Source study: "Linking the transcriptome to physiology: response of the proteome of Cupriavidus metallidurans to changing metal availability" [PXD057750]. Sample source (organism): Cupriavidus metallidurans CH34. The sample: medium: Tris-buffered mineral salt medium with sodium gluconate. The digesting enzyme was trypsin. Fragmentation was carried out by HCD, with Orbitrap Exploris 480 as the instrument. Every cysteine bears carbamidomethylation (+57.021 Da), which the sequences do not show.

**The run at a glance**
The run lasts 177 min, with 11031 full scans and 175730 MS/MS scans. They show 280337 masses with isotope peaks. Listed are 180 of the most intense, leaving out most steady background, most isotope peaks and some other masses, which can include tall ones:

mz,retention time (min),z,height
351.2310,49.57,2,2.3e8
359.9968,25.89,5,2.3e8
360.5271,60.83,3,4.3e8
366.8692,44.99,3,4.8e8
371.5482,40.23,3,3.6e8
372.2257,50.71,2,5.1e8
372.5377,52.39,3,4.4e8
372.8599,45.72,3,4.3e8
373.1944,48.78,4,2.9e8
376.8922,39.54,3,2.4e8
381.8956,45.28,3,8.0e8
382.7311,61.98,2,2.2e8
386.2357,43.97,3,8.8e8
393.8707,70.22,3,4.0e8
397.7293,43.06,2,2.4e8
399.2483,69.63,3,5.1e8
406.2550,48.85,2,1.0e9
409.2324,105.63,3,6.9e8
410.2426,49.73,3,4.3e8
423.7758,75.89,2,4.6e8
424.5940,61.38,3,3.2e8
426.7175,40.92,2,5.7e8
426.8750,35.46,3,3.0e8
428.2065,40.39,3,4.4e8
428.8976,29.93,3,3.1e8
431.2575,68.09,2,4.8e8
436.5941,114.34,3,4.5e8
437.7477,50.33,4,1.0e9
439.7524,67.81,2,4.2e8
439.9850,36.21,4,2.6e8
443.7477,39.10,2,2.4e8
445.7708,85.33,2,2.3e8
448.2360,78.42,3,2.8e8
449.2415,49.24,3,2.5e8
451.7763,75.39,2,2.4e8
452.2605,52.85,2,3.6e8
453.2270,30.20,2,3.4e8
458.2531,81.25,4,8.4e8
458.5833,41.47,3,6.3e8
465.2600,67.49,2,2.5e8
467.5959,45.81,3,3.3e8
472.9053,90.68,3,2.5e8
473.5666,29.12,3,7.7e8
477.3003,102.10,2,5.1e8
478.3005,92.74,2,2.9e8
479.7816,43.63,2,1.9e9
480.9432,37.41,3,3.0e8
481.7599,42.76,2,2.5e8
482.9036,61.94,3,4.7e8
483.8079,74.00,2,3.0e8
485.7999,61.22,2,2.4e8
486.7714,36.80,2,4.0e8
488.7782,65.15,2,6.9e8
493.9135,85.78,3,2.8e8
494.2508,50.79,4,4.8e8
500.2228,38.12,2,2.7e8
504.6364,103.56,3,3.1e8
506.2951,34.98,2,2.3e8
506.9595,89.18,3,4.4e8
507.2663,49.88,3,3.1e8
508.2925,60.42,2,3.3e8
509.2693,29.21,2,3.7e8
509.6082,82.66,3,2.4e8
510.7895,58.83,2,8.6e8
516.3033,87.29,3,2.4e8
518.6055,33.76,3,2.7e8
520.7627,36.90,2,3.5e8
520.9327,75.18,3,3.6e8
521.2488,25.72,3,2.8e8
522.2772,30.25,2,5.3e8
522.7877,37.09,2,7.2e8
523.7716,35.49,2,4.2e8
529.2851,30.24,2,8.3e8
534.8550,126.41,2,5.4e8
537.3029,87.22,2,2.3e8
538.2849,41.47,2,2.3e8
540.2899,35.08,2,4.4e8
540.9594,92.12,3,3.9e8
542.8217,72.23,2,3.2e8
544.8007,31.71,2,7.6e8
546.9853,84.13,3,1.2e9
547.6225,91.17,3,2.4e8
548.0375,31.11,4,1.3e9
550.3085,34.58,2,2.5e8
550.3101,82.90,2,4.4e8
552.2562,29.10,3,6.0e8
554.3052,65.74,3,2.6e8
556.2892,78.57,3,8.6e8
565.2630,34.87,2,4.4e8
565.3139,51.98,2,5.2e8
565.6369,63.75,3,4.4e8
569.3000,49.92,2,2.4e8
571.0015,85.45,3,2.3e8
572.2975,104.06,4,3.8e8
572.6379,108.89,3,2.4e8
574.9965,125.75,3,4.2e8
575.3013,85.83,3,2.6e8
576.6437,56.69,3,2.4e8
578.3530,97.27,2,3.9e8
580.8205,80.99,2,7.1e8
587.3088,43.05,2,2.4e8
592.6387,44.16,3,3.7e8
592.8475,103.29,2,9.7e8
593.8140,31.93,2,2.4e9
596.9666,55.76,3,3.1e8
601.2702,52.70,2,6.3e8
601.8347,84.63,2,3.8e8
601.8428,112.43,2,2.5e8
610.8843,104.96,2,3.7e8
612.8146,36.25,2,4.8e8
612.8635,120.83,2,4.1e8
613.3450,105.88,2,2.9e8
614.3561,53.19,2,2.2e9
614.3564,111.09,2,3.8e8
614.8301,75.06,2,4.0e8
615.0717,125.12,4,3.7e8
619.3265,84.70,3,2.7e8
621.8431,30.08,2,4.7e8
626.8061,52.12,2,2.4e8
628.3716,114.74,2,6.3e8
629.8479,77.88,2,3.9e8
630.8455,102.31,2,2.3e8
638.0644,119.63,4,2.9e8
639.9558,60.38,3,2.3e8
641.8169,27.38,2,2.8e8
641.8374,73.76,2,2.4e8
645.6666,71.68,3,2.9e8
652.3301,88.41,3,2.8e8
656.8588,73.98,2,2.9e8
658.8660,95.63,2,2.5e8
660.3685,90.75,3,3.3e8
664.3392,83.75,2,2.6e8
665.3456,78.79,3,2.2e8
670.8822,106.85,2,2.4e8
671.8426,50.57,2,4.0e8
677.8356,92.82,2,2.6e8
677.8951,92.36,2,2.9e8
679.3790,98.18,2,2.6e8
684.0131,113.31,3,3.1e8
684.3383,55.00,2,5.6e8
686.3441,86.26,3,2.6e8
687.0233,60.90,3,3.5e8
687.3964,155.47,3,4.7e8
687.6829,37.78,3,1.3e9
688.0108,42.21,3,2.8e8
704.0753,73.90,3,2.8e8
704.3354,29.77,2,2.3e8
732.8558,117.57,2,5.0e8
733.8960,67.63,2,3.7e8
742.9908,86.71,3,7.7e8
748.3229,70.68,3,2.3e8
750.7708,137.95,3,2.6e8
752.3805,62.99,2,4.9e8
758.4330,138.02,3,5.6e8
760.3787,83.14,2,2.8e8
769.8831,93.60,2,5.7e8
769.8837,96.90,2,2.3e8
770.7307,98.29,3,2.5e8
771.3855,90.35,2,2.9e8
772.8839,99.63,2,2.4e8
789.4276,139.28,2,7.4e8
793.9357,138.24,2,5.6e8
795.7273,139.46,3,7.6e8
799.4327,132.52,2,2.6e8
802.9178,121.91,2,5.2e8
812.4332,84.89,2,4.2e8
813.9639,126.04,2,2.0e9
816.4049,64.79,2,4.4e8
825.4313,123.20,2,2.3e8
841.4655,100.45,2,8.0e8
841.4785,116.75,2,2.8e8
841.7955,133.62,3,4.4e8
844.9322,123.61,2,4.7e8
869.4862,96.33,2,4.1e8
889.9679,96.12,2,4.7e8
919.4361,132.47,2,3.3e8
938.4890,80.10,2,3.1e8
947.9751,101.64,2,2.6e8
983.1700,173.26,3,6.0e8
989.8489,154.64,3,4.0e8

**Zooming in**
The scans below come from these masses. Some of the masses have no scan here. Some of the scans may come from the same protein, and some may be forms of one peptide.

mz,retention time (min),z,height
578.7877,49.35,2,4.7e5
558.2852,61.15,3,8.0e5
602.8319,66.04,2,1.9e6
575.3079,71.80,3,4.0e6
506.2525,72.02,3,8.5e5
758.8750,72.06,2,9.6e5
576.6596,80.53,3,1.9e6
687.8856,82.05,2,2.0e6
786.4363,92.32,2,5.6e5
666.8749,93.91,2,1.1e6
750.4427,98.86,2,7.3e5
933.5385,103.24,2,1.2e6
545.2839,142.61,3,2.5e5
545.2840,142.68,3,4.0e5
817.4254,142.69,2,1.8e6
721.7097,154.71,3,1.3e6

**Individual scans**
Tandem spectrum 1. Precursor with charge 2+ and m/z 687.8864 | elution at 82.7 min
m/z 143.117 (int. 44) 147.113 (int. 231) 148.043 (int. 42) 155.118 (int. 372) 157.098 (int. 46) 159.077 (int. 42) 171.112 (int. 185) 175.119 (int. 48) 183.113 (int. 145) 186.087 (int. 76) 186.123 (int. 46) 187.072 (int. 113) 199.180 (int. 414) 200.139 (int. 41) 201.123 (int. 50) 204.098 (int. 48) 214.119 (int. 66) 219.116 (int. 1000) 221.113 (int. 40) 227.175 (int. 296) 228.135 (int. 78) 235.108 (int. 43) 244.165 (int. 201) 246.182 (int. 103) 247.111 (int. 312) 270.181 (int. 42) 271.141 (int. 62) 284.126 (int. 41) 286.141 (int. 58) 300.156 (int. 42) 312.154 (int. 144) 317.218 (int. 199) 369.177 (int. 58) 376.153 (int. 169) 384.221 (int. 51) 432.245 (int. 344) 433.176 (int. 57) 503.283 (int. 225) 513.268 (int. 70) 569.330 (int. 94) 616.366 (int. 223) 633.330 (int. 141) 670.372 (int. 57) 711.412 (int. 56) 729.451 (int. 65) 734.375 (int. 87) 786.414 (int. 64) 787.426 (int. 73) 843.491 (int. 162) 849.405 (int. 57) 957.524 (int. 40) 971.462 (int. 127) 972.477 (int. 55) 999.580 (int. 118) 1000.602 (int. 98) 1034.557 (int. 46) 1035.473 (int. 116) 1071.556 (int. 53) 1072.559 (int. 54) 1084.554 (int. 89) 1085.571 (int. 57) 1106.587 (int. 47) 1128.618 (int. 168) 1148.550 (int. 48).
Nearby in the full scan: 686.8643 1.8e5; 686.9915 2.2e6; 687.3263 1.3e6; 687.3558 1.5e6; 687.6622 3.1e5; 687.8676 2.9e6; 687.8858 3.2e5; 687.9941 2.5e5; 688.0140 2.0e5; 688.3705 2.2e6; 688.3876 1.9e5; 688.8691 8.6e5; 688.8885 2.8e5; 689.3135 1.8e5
Proposed peptides:
  IGVANETFVTVPK, 0.90
Protein: serine-type D-Ala-D-Ala carboxypeptidase (dac, Q1LRW5)
Peaks accounted for: 147.113 -> y1, 244.165 -> y2, 171.112 -> b2, 1034.557 -> y9, 143.117 -> a2, 270.181 -> b3

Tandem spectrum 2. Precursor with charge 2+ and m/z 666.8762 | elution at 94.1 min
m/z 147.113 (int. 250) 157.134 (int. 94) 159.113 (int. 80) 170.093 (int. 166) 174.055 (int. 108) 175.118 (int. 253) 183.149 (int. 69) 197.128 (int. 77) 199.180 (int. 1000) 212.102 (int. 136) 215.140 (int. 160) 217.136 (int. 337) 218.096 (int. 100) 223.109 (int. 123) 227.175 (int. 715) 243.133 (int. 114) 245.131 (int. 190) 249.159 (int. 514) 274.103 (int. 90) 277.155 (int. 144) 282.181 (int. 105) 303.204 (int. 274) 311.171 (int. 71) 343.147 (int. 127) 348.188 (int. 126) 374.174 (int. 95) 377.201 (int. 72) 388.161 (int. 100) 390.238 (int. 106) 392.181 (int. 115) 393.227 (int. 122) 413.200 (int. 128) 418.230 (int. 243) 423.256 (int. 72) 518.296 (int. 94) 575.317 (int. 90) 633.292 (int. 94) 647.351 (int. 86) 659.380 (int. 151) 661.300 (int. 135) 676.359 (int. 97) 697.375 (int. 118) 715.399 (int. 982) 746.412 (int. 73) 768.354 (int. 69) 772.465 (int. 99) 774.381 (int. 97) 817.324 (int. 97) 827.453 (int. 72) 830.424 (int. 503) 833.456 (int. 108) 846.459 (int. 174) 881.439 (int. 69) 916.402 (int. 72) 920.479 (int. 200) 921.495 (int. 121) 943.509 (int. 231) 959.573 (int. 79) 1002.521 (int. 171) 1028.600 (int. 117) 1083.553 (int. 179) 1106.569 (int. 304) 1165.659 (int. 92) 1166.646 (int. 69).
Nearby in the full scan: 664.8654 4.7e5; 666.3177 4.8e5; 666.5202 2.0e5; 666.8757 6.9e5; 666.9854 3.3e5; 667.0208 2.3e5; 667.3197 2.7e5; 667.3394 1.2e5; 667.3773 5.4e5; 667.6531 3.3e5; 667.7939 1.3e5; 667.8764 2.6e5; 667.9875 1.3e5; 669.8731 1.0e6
Proposed peptides:
  LLYIDPTVDGVK, 0.99
Protein: serine-type D-Ala-D-Ala carboxypeptidase (dac, Q1LRW5)
Peaks accounted for: 199.180 -> a2, 715.399 -> b6, 227.175 -> b2, 249.159 -> int. LY-CO, 830.424 -> y8, 1106.569 -> y10, 303.204 -> y3, 147.113 -> y1, 418.230 -> y4, 943.509 -> y9, 277.155 -> int. LY, 413.200 -> int. DPTV, 392.181 -> int. YID, 390.238 -> b3

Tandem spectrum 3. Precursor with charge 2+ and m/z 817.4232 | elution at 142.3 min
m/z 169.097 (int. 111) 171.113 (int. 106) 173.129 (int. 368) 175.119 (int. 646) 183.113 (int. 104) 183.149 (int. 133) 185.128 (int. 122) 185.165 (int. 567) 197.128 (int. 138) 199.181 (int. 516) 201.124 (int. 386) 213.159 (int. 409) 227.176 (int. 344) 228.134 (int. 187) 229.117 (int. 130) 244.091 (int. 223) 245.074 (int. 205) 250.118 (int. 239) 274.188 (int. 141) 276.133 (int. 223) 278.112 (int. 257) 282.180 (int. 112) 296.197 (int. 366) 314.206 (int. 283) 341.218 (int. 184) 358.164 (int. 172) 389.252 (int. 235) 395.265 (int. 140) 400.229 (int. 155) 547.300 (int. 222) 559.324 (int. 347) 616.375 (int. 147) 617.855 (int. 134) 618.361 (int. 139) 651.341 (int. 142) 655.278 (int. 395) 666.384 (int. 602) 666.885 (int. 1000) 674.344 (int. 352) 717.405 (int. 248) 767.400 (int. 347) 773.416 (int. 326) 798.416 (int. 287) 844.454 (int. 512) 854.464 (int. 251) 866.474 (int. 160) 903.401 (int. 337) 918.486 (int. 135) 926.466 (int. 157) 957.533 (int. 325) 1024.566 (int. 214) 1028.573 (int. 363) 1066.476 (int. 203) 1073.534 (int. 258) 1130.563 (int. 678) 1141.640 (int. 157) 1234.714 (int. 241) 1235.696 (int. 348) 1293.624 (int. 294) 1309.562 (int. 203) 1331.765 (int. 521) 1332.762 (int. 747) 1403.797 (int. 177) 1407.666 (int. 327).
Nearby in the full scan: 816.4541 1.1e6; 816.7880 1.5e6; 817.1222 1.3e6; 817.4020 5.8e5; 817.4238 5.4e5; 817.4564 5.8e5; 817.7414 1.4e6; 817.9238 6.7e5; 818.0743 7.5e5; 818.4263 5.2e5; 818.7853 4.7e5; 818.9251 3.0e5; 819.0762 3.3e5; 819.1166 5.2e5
Proposed peptides:
  ILNYGFQFFDTLR, 0.99
Protein: serine-type D-Ala-D-Ala carboxypeptidase (dac, Q1LRW5)
Peaks accounted for: 1130.563 -> b9, 175.119 -> y1, 199.181 -> a2, 227.176 -> b2, 1407.666 -> y11, 1293.624 -> y10, 798.416 -> y6, 1073.534 -> y8, 389.252 -> y3, 341.218 -> b3, 926.466 -> y7, 651.341 -> y5
Looks chimeric with: LVTVLDEFQAPPIGIHAVFPQR (3+), giving 213.159 -> b2, 314.206 -> b3, 400.229 -> y3, 547.300 -> y4, 717.405 -> y6, 854.464 -> y7, 1024.566 -> y9

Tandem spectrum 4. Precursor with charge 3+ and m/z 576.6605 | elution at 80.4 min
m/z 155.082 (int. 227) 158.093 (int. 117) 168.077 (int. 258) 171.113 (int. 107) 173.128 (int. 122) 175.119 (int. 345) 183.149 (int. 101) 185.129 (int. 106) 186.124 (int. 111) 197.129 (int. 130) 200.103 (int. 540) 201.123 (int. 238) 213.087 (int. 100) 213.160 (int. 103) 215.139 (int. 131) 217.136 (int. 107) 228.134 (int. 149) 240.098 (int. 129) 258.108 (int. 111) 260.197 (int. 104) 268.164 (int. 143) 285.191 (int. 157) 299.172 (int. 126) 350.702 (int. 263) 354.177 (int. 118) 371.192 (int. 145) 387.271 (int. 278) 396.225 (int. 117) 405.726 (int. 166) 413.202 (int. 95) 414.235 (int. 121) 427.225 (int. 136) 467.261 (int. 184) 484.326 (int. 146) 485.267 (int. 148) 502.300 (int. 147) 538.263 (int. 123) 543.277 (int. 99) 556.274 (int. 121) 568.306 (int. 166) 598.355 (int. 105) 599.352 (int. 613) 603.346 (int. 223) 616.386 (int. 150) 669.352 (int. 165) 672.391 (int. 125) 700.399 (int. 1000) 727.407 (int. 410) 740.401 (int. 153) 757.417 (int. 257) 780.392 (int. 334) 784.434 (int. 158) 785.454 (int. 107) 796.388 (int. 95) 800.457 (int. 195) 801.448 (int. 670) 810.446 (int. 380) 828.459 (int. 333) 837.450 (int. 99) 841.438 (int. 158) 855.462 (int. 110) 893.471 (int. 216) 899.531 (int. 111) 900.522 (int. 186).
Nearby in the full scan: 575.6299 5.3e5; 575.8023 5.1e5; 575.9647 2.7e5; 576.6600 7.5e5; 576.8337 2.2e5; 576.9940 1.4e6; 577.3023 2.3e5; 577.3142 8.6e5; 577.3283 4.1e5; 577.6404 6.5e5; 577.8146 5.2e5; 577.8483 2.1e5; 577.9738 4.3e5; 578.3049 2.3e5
Proposed peptides:
  RLTLDQTVTPTDIVR, 0.99
Protein: serine-type D-Ala-D-Ala carboxypeptidase (dac, Q1LRW5)
Peaks accounted for: 700.399 -> y6, 801.448 -> y7, 599.352 -> b5, 727.407 -> b6, 810.446 -> b7-H2O, 175.119 -> y1, 828.459 -> b7, 387.271 -> y3, 350.702 -> y6(2+), 201.123 -> int. TV, 603.346 -> y5, 900.522 -> y8, 405.726 -> b7-H2O(2+), 485.267 -> y4-NH3, 502.300 -> y4, 484.326 -> b4, 215.139 -> int. LT, 197.129 -> int. LT-H2O, 173.128 -> int. TV-CO, 158.093 -> y1-NH3, 186.124 -> b3(2+), 213.160 -> int. IV

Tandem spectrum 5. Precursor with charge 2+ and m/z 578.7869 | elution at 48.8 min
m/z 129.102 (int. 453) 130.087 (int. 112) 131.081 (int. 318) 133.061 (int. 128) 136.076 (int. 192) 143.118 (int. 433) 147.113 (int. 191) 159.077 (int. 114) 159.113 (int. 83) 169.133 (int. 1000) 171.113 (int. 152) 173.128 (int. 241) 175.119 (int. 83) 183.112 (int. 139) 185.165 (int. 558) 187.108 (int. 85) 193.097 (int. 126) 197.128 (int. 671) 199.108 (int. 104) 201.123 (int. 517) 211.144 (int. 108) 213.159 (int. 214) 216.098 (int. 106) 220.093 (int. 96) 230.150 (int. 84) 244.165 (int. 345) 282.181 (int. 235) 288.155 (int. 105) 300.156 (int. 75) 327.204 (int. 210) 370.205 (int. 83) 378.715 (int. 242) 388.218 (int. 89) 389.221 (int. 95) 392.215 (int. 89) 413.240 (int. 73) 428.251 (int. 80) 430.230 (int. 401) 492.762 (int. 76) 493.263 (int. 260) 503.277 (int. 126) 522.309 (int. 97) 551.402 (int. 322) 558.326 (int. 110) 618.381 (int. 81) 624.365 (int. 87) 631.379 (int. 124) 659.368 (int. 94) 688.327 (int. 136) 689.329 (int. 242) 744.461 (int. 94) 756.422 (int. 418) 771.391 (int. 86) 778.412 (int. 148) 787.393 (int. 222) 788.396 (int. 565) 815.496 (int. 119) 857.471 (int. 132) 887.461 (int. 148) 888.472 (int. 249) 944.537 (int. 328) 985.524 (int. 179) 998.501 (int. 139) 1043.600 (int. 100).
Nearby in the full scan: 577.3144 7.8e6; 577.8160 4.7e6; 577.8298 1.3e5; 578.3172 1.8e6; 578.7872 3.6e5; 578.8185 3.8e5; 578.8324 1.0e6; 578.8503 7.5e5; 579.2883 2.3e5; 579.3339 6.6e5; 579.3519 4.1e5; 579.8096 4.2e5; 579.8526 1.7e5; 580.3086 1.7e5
Proposed peptides:
  SAGYCLISSAK, 0.99
Protein: serine-type D-Ala-D-Ala carboxypeptidase (dac, Q1LRW5)
Peaks accounted for: 201.123 -> y2-NH3, 129.102 -> y1-H2O, 131.081 -> a2, 136.076 -> immonium Y, 147.113 -> y1, 778.412 -> y7, 998.501 -> y9, 159.077 -> b2, 130.087 -> y1-NH3, 216.098 -> b3, 288.155 -> y3-NH3, 392.215 -> y4, 618.381 -> y6

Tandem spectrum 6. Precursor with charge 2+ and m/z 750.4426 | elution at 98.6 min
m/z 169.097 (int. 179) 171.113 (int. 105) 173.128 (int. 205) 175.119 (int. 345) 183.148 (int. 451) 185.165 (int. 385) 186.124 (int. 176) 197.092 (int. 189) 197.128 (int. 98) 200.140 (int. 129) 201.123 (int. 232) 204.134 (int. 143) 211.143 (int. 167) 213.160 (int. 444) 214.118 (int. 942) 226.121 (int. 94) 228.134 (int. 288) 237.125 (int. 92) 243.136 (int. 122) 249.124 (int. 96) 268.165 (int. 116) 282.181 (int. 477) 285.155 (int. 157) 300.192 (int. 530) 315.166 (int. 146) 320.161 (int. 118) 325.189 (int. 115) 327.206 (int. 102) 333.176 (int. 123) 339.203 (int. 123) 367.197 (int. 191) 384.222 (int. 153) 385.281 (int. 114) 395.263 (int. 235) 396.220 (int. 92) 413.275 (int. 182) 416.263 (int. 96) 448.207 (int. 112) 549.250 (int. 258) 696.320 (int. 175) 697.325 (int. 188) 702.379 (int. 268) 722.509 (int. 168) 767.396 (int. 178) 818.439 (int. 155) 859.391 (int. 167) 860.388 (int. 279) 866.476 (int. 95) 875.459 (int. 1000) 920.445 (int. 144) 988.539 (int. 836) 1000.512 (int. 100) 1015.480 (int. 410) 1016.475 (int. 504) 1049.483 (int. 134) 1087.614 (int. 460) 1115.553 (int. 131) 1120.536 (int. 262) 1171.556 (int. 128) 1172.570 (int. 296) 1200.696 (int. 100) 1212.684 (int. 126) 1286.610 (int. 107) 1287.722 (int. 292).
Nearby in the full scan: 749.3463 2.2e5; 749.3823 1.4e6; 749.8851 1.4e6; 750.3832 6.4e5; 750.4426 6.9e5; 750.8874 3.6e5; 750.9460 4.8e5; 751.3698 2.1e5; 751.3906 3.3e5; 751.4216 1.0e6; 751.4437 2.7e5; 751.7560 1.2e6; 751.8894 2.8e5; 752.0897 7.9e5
Proposed peptides:
  LVSIVIGTATEQIR, 0.99
Protein: serine-type D-Ala-D-Ala carboxypeptidase (dac, Q1LRW5)
Peaks accounted for: 875.459 -> y8, 988.539 -> y9, 300.192 -> b3, 282.181 -> b3-H2O, 1087.614 -> y10, 213.160 -> b2, 185.165 -> a2, 175.119 -> y1, 1287.722 -> y12, 395.263 -> b4-H2O, 413.275 -> b4, 818.439 -> y7, 1212.684 -> b12, 385.281 -> a4, 1200.696 -> y11, 416.263 -> y3
Looks chimeric with: VNLGVGVYFTDEGK (2+), giving 204.134 -> y2, 214.118 -> b2, 333.176 -> y3, 384.222 -> b4, 448.207 -> y4, 549.250 -> y5, 696.320 -> y6, 1171.556 -> y11

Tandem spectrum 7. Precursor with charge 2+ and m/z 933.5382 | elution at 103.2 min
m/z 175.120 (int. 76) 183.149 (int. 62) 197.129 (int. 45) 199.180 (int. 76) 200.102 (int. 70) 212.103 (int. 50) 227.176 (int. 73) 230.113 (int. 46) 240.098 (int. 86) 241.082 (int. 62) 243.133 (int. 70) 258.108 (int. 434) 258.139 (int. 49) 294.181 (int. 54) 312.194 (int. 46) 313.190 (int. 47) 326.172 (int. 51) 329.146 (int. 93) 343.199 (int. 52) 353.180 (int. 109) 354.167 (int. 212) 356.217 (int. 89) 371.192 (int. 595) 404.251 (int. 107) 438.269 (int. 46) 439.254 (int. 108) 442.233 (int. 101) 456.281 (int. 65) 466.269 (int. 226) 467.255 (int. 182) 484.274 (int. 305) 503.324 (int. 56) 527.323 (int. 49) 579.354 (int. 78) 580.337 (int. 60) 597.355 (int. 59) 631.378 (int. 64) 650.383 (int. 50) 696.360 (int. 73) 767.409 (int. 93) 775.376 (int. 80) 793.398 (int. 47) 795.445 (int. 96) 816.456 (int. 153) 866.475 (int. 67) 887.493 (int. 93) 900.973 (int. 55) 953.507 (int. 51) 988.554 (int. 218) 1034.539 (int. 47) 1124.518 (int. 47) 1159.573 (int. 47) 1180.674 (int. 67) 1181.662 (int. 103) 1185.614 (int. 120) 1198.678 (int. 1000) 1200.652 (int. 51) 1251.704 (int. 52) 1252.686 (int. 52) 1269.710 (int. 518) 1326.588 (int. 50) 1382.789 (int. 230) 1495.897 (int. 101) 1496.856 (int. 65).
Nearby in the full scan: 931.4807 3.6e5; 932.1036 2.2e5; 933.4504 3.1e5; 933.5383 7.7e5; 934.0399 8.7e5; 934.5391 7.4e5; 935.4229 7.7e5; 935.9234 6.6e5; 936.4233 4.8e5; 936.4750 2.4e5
Proposed peptides:
  QELLIAPITAGQQVGTVK, 0.99
Protein: serine-type D-Ala-D-Ala carboxypeptidase (dac, Q1LRW5)
Peaks accounted for: 1198.678 -> y12, 371.192 -> b3, 1269.710 -> y13, 258.108 -> b2, 484.274 -> b4, 1382.789 -> y14, 466.269 -> b4-H2O, 988.554 -> y10, 354.167 -> b3-NH3, 467.255 -> b4-NH3, 816.456 -> y8, 353.180 -> b3-H2O, 404.251 -> y4, 1181.662 -> y12-NH3, 1495.897 -> y15, 887.493 -> y9, 356.217 -> int. ELL, 240.098 -> b2-H2O, 579.354 -> b5-H2O, 199.180 -> int. LL-CO, 227.176 -> int. LL, 243.133 -> int. EL, 1180.674 -> y12-H2O, 456.281 -> a4, 631.378 -> y6, 241.082 -> b2-NH3, 580.337 -> b5-NH3, 597.355 -> b5, 503.324 -> y5, 294.181 -> int. PIT-H2O, 1251.704 -> y13-H2O, 1252.686 -> y13-NH3, 343.199 -> a3, 650.383 -> b6-H2O, 230.113 -> a2, 312.194 -> int. PIT

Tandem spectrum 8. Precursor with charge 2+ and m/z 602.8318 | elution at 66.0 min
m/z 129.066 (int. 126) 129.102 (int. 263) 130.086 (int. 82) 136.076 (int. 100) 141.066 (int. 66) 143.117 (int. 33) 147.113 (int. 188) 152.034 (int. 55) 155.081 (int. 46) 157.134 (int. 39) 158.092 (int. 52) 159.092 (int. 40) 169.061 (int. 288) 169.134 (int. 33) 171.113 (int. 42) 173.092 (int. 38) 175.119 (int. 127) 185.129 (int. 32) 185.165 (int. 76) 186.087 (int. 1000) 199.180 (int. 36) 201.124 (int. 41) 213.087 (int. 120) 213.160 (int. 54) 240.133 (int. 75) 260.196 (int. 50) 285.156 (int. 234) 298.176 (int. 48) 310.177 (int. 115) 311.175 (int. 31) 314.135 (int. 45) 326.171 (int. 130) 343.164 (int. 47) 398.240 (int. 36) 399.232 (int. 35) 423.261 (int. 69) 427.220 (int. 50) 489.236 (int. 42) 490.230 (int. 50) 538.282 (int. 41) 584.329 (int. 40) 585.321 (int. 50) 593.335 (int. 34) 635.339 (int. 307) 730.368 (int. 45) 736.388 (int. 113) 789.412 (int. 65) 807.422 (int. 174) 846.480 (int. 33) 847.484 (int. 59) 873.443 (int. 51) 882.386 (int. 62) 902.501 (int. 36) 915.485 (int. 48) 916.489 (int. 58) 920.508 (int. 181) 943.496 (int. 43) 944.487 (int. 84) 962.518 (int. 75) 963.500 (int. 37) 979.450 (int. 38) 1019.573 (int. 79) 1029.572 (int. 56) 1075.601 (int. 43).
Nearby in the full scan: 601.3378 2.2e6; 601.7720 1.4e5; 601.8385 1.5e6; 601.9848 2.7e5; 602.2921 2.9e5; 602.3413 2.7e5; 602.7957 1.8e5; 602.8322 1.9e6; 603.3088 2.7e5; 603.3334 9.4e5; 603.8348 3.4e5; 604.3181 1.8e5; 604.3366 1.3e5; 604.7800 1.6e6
Proposed peptides:
  GQVLATPDIYK, 0.99
Protein: serine-type D-Ala-D-Ala carboxypeptidase (dac, Q1LRW5)
Peaks accounted for: 186.087 -> b2, 635.339 -> y5, 169.061 -> b2-NH3, 129.102 -> y1-H2O, 285.156 -> b3, 147.113 -> y1, 920.508 -> y8, 807.422 -> y7, 326.171 -> int. PDI, 213.087 -> int. PD, 310.177 -> y2, 736.388 -> y6, 136.076 -> immonium Y, 130.086 -> y1-NH3, 1019.573 -> y9, 185.165 -> int. VL-CO, 423.261 -> y3, 789.412 -> y7-H2O, 213.160 -> int. VL, 158.092 -> a2, 427.220 -> int. TPDI, 155.081 -> int. AT-H2O, 314.135 -> int. TPD, 489.236 -> int. PDIY, 538.282 -> y4, 157.134 -> int. LA-CO, 173.092 -> int. AT, 398.240 -> b4, 902.501 -> y8-H2O, 185.129 -> int. LA

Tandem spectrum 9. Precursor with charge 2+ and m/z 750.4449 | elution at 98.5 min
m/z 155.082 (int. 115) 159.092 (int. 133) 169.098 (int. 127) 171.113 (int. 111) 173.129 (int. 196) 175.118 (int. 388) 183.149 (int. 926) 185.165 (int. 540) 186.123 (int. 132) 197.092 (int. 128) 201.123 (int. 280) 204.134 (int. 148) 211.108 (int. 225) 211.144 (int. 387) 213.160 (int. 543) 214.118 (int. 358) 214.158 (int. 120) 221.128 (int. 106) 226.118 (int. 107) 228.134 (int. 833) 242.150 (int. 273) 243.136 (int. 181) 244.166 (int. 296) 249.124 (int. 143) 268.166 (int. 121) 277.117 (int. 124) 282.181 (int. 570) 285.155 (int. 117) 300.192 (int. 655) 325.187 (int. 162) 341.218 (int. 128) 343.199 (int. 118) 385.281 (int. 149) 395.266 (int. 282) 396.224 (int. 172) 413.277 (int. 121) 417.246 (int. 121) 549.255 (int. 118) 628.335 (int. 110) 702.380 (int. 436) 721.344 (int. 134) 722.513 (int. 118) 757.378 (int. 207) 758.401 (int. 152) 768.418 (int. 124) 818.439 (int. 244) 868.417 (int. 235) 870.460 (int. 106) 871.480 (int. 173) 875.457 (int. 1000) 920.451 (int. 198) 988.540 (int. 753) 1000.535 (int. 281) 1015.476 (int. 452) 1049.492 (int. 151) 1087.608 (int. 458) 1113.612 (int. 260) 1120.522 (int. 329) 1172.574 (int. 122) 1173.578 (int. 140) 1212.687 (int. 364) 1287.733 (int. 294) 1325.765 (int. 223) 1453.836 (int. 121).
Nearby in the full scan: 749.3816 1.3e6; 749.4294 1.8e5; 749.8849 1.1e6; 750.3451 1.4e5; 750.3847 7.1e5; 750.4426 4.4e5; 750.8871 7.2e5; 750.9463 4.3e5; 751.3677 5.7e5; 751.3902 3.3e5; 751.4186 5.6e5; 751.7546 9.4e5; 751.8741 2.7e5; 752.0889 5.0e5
Same precursor as scan 6 and at about the same time. The peaks in common include scan 6's b4, b12, y1, y7, y8, y9, y10 and y12.
Proposed peptides:
  LVSIVIGTATEQIR, 0.99
Protein: serine-type D-Ala-D-Ala carboxypeptidase (dac, Q1LRW5)
Peaks accounted for: 875.457 -> y8, 988.540 -> y9, 300.192 -> b3, 282.181 -> b3-H2O, 213.160 -> b2, 185.165 -> a2, 1087.608 -> y10, 175.118 -> y1, 1212.687 -> b12, 1287.733 -> y12, 395.266 -> b4-H2O, 818.439 -> y7, 1325.765 -> b13, 385.281 -> a4, 413.277 -> b4, 343.199 -> int. IGTA, 628.335 -> y5-H2O
Looks chimeric with: VQLQTTQGAIVIELDAEKAPK (3+), giving 228.134 -> b2, 244.166 -> y2, 341.218 -> b3, 758.401 -> y7, 1000.535 -> y9, 1113.612 -> y10

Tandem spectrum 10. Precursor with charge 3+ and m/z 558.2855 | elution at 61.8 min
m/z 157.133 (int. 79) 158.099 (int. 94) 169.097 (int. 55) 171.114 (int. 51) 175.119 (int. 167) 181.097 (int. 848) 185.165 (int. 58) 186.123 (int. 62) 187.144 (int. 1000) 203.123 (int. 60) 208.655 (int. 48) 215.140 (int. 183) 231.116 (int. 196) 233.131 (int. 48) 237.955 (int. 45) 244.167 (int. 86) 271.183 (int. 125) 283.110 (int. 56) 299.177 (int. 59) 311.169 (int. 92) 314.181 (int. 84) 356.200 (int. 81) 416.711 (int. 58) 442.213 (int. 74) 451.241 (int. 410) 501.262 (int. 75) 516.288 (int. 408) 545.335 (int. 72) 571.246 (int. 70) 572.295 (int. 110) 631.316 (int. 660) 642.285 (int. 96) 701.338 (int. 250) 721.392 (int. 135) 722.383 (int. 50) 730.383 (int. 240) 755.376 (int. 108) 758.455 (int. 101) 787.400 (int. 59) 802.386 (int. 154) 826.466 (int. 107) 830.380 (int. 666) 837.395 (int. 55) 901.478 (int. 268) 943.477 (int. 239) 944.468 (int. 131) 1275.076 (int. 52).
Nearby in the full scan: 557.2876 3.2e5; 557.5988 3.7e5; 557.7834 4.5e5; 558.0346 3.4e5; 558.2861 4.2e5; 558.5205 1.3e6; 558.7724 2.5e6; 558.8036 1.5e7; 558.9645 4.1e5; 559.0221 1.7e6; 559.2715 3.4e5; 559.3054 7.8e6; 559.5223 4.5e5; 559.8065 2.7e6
Proposed peptides:
  RLCAAEELVDGGAGVR, 0.99
Protein: Rieske (2fe-2s) region harboring protein (Rmet_2437, Q1LKL2)
Peaks accounted for: 830.380 -> b7, 631.316 -> y7, 516.288 -> y6, 701.338 -> b6, 730.383 -> y8, 175.119 -> y1, 802.386 -> a7, 572.295 -> b5, 314.181 -> y3-NH3, 501.262 -> b4

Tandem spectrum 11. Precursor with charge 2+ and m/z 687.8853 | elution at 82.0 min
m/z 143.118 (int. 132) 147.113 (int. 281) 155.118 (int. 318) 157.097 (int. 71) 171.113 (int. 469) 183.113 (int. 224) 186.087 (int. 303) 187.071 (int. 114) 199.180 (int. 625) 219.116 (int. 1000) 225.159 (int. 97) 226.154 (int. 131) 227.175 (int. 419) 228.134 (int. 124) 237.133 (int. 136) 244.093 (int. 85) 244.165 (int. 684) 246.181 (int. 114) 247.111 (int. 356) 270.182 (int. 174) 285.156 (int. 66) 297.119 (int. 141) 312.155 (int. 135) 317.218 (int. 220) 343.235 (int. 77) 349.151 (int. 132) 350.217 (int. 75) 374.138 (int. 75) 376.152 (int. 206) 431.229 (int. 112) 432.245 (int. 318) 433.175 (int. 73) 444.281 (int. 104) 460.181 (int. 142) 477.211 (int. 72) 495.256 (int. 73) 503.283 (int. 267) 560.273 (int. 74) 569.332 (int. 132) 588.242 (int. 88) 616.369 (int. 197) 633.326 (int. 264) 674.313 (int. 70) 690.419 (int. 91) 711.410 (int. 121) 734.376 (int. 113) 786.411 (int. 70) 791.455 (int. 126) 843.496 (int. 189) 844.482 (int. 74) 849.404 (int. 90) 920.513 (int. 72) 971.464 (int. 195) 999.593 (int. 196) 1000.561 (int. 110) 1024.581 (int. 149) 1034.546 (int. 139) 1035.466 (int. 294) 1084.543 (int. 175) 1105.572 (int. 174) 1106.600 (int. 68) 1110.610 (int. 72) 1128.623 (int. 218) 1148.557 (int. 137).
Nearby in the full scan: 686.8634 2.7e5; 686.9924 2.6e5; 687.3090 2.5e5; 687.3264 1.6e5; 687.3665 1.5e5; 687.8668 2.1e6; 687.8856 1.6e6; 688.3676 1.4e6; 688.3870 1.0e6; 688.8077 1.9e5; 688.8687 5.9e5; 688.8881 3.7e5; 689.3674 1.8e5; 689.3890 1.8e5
The same precursor as scan 1. The peaks in common include scan 1's b2, b3, y1, y2 and y9.
Proposed peptides:
  IGVANETFVTVPK, 0.99
Protein: serine-type D-Ala-D-Ala carboxypeptidase (dac, Q1LRW5)
Peaks accounted for: 244.165 -> y2, 171.113 -> b2, 147.113 -> y1, 270.182 -> b3, 1034.546 -> y9, 143.118 -> a2, 226.154 -> y2-H2O, 228.134 -> int. GVA, 444.281 -> y4, 690.419 -> y6, 343.235 -> y3, 920.513 -> y8, 285.156 -> int. VAN

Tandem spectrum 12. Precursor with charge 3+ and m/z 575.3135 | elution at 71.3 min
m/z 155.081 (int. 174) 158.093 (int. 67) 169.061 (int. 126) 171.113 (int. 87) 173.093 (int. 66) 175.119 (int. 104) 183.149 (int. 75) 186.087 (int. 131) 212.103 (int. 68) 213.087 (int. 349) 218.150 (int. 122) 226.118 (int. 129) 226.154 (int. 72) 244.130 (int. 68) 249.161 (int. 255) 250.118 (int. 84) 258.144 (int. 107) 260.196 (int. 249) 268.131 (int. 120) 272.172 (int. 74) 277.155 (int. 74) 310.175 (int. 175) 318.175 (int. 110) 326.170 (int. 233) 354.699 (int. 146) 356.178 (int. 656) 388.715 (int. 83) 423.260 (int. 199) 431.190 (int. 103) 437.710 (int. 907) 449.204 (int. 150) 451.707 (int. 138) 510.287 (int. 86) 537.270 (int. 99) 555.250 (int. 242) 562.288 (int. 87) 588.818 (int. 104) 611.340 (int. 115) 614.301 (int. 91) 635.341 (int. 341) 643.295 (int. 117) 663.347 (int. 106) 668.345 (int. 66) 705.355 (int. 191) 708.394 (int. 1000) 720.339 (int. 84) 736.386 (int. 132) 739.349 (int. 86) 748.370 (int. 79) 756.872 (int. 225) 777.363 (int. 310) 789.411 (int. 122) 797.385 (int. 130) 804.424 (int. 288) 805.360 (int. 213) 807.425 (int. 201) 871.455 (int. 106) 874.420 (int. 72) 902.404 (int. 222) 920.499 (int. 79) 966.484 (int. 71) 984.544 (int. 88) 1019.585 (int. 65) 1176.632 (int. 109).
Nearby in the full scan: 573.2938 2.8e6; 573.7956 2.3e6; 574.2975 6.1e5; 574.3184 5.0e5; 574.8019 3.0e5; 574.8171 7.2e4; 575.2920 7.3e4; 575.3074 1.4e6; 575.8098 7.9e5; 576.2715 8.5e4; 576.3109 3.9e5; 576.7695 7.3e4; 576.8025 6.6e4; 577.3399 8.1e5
Relative to scan 8, this peptide measures about 519.27 Da heavier. Recurring here: that scan's y2, y3, y5, y6, y7, y8 and y9. Moved by the same mass: scan 8's b2 to 705.355 (b6 here), b3 to 804.424 (b7 here).
Proposed peptides:
  LYDKGQVLATPDIYK, 0.99
Protein: serine-type D-Ala-D-Ala carboxypeptidase (dac, Q1LRW5)
Peaks accounted for: 635.341 -> y5, 804.424 -> b7, 249.161 -> a2, 326.170 -> int. PDI, 807.425 -> y7, 423.260 -> y3, 705.355 -> b6, 310.175 -> y2, 736.386 -> y6, 789.411 -> b14(2+), 318.175 -> y5(2+), 510.287 -> y9(2+), 920.499 -> y8, 277.155 -> b2, 1019.585 -> y9

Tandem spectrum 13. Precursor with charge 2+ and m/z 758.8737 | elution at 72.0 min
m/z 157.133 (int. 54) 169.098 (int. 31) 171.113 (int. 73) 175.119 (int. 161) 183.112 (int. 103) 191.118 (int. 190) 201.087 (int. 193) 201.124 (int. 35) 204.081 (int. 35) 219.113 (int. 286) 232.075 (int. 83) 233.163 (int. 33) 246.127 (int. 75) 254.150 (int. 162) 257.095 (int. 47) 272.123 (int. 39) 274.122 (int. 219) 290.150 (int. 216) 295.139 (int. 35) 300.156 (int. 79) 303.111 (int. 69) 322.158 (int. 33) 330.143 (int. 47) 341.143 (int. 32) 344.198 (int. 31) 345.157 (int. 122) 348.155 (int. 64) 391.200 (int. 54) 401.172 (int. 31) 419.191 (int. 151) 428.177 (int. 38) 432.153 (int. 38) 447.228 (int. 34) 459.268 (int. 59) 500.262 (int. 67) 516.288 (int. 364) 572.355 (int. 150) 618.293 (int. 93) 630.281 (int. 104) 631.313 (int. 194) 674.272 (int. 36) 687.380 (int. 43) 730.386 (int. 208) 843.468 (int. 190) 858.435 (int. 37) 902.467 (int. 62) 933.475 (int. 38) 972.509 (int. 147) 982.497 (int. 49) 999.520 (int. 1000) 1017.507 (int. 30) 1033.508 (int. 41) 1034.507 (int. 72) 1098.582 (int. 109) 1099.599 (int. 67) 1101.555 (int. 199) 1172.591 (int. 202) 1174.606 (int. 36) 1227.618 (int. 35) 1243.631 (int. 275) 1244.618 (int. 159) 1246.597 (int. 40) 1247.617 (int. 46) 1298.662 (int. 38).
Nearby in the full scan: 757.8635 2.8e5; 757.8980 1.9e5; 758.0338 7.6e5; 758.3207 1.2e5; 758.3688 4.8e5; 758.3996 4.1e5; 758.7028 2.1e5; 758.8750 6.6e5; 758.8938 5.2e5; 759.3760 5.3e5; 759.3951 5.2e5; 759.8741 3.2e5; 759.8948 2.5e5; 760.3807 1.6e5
Against scan 10, this peptide measures about 156.10 Da lighter. The peaks in common include that scan's y1, y6, y7 and y8. Shifted by that mass: scan 10's b4 to 345.157 (b3 here).
Proposed peptides:
  LCAAEELVDGGAGVR, 0.99
Protein: Rieske (2fe-2s) region harboring protein (Rmet_2437, Q1LKL2)
Peaks accounted for: 516.288 -> y6, 1243.631 -> y13, 274.122 -> b2, 730.386 -> y8, 1172.591 -> y12, 1101.555 -> y11, 631.313 -> y7, 843.468 -> y9, 175.119 -> y1, 972.509 -> y10, 345.157 -> b3, 246.127 -> a2, 303.111 -> int. CAA, 459.268 -> y5, 272.123 -> int. AAE, 432.153 -> int. CAAE

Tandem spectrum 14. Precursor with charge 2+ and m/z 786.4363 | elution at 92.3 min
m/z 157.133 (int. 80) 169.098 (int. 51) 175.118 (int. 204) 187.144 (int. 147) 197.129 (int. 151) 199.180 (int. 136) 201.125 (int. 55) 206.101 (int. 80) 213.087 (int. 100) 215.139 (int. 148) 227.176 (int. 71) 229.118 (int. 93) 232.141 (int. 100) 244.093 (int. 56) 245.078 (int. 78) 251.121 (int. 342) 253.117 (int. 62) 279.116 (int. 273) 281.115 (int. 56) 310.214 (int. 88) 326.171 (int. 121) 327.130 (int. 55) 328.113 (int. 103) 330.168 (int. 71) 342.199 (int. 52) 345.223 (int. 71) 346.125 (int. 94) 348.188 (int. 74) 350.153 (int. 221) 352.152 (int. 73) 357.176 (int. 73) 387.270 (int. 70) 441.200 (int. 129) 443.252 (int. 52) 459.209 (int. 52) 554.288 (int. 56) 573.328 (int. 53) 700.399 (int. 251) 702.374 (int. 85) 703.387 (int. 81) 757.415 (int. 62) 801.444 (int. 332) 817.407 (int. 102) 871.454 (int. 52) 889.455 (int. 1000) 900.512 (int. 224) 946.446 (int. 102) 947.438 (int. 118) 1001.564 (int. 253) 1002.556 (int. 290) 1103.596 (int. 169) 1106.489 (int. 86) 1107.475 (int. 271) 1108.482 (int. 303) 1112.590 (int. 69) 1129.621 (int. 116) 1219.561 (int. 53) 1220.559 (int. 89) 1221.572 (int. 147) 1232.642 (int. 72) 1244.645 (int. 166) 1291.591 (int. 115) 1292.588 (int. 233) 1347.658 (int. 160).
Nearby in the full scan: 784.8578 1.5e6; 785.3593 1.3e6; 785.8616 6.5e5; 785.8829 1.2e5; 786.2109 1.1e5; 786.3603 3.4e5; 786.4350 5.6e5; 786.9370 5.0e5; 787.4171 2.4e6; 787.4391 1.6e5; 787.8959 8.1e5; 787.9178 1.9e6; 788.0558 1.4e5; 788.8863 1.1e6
Relative to scan 4, the neutral mass is about 156.10 Da lighter. The peaks in common include that scan's y1, y3, y6, y7 and y8. Moved by the same mass: that scan's b5 to 443.252 (b4 here).
Proposed peptides:
  LTLDQTVTPTDIVR, 0.99
Protein: serine-type D-Ala-D-Ala carboxypeptidase (dac, Q1LRW5)
Peaks accounted for: 801.444 -> y7, 1001.564 -> y9, 700.399 -> y6, 900.512 -> y8, 175.118 -> y1, 1244.645 -> y11, 197.129 -> b2-H2O, 215.139 -> b2, 187.144 -> a2, 1129.621 -> y10, 310.214 -> b3-H2O, 357.176 -> int. LDQ, 330.168 -> int. TLD, 387.270 -> y3, 1112.590 -> y10-NH3, 443.252 -> b4
Looks chimeric with: MFALCEDEEVIGR (2+), giving 232.141 -> y2, 279.116 -> b2, 345.223 -> y3, 350.153 -> b3, 702.374 -> y6, 817.407 -> y7, 946.446 -> y8, 1219.561 -> y10

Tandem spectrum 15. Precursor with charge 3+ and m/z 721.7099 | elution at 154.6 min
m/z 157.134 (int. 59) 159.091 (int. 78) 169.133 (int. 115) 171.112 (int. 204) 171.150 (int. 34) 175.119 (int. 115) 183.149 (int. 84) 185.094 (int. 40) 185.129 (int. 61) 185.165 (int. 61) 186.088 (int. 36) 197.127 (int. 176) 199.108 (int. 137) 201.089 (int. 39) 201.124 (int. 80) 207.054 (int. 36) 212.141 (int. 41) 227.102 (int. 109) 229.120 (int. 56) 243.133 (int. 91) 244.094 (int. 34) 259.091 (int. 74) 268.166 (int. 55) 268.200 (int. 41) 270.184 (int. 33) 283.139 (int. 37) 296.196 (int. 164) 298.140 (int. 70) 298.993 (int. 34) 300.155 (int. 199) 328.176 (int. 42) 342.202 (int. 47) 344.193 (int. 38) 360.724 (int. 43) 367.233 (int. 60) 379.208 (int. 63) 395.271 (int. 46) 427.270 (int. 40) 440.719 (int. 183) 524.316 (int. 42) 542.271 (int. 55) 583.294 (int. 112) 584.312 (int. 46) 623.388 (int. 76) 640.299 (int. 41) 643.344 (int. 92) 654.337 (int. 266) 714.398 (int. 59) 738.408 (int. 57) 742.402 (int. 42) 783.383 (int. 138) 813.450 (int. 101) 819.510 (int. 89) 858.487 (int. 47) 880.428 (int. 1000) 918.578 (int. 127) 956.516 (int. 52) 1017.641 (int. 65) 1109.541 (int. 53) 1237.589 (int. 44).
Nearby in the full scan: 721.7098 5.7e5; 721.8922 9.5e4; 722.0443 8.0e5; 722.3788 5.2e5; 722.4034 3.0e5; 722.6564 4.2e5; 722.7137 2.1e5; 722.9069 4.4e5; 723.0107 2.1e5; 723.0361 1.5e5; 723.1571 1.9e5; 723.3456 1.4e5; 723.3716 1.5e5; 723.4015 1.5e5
Proposed peptides:
  VAEFPVVALEEVPEAGFFGR, 0.99
Protein: serine-type D-Ala-D-Ala carboxypeptidase (dac, Q1LRW5)
Peaks accounted for: 880.428 -> y8, 654.337 -> y6, 171.112 -> b2, 300.155 -> b3, 440.719 -> y8(2+), 197.127 -> int. PV, 296.196 -> int. PVV, 783.383 -> y7, 199.108 -> int. PE-CO, 175.119 -> y1, 169.133 -> int. PV-CO, 583.294 -> y5, 227.102 -> int. PE, 813.450 -> b8, 643.344 -> b6, 243.133 -> int. LE, 201.124 -> int. EV-CO, 259.091 -> int. EE, 298.140 -> int. PEA, 379.208 -> y3, 185.129 -> int. AL, 367.233 -> int. PVVA, 157.134 -> int. AL-CO, 229.120 -> int. EV, 1237.589 -> y11, 742.402 -> b7, 201.089 -> int. AE

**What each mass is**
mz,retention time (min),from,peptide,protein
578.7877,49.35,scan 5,SAGYCLISSAK,dac
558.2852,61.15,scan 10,RLCAAEELVDGGAGVR,Rieske (2fe-2s) region harboring protein (Q1LKL2)
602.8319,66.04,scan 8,GQVLATPDIYK,dac
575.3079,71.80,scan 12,LYDKGQVLATPDIYK,dac
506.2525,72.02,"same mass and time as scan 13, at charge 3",LCAAEELVDGGAGVR,Rieske (2fe-2s) region harboring protein (Q1LKL2)
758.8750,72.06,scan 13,LCAAEELVDGGAGVR,Rieske (2fe-2s) region harboring protein (Q1LKL2)
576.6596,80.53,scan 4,RLTLDQTVTPTDIVR,dac
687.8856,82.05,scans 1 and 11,IGVANETFVTVPK,dac
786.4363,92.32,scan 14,LTLDQTVTPTDIVR,dac
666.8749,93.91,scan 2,LLYIDPTVDGVK,dac
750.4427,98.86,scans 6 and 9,LVSIVIGTATEQIR,dac
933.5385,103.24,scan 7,QELLIAPITAGQQVGTVK,dac
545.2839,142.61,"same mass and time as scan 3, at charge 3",ILNYGFQFFDTLR,dac
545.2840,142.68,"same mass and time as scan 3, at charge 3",ILNYGFQFFDTLR,dac
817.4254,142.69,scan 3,ILNYGFQFFDTLR,dac
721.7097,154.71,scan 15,VAEFPVVALEEVPEAGFFGR,dac

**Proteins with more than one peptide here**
- Scans 1, 2, 3, 4, 5, 6, 7, 8, 9, 11, 12, 14 and 15: 11 peptides of serine-type D-Ala-D-Ala carboxypeptidase (dac, Q1LRW5). These scans cover residues 86-100, 221-232, 238-248, 261-274, 281-308, 316-328, 341-358 and 366-385 of its 397 residues.
- Scans 10 and 13: 2 peptides of Rieske (2fe-2s) region harboring protein (Rmet_2437, Q1LKL2). These scans cover residues 10-25 of its 127 residues.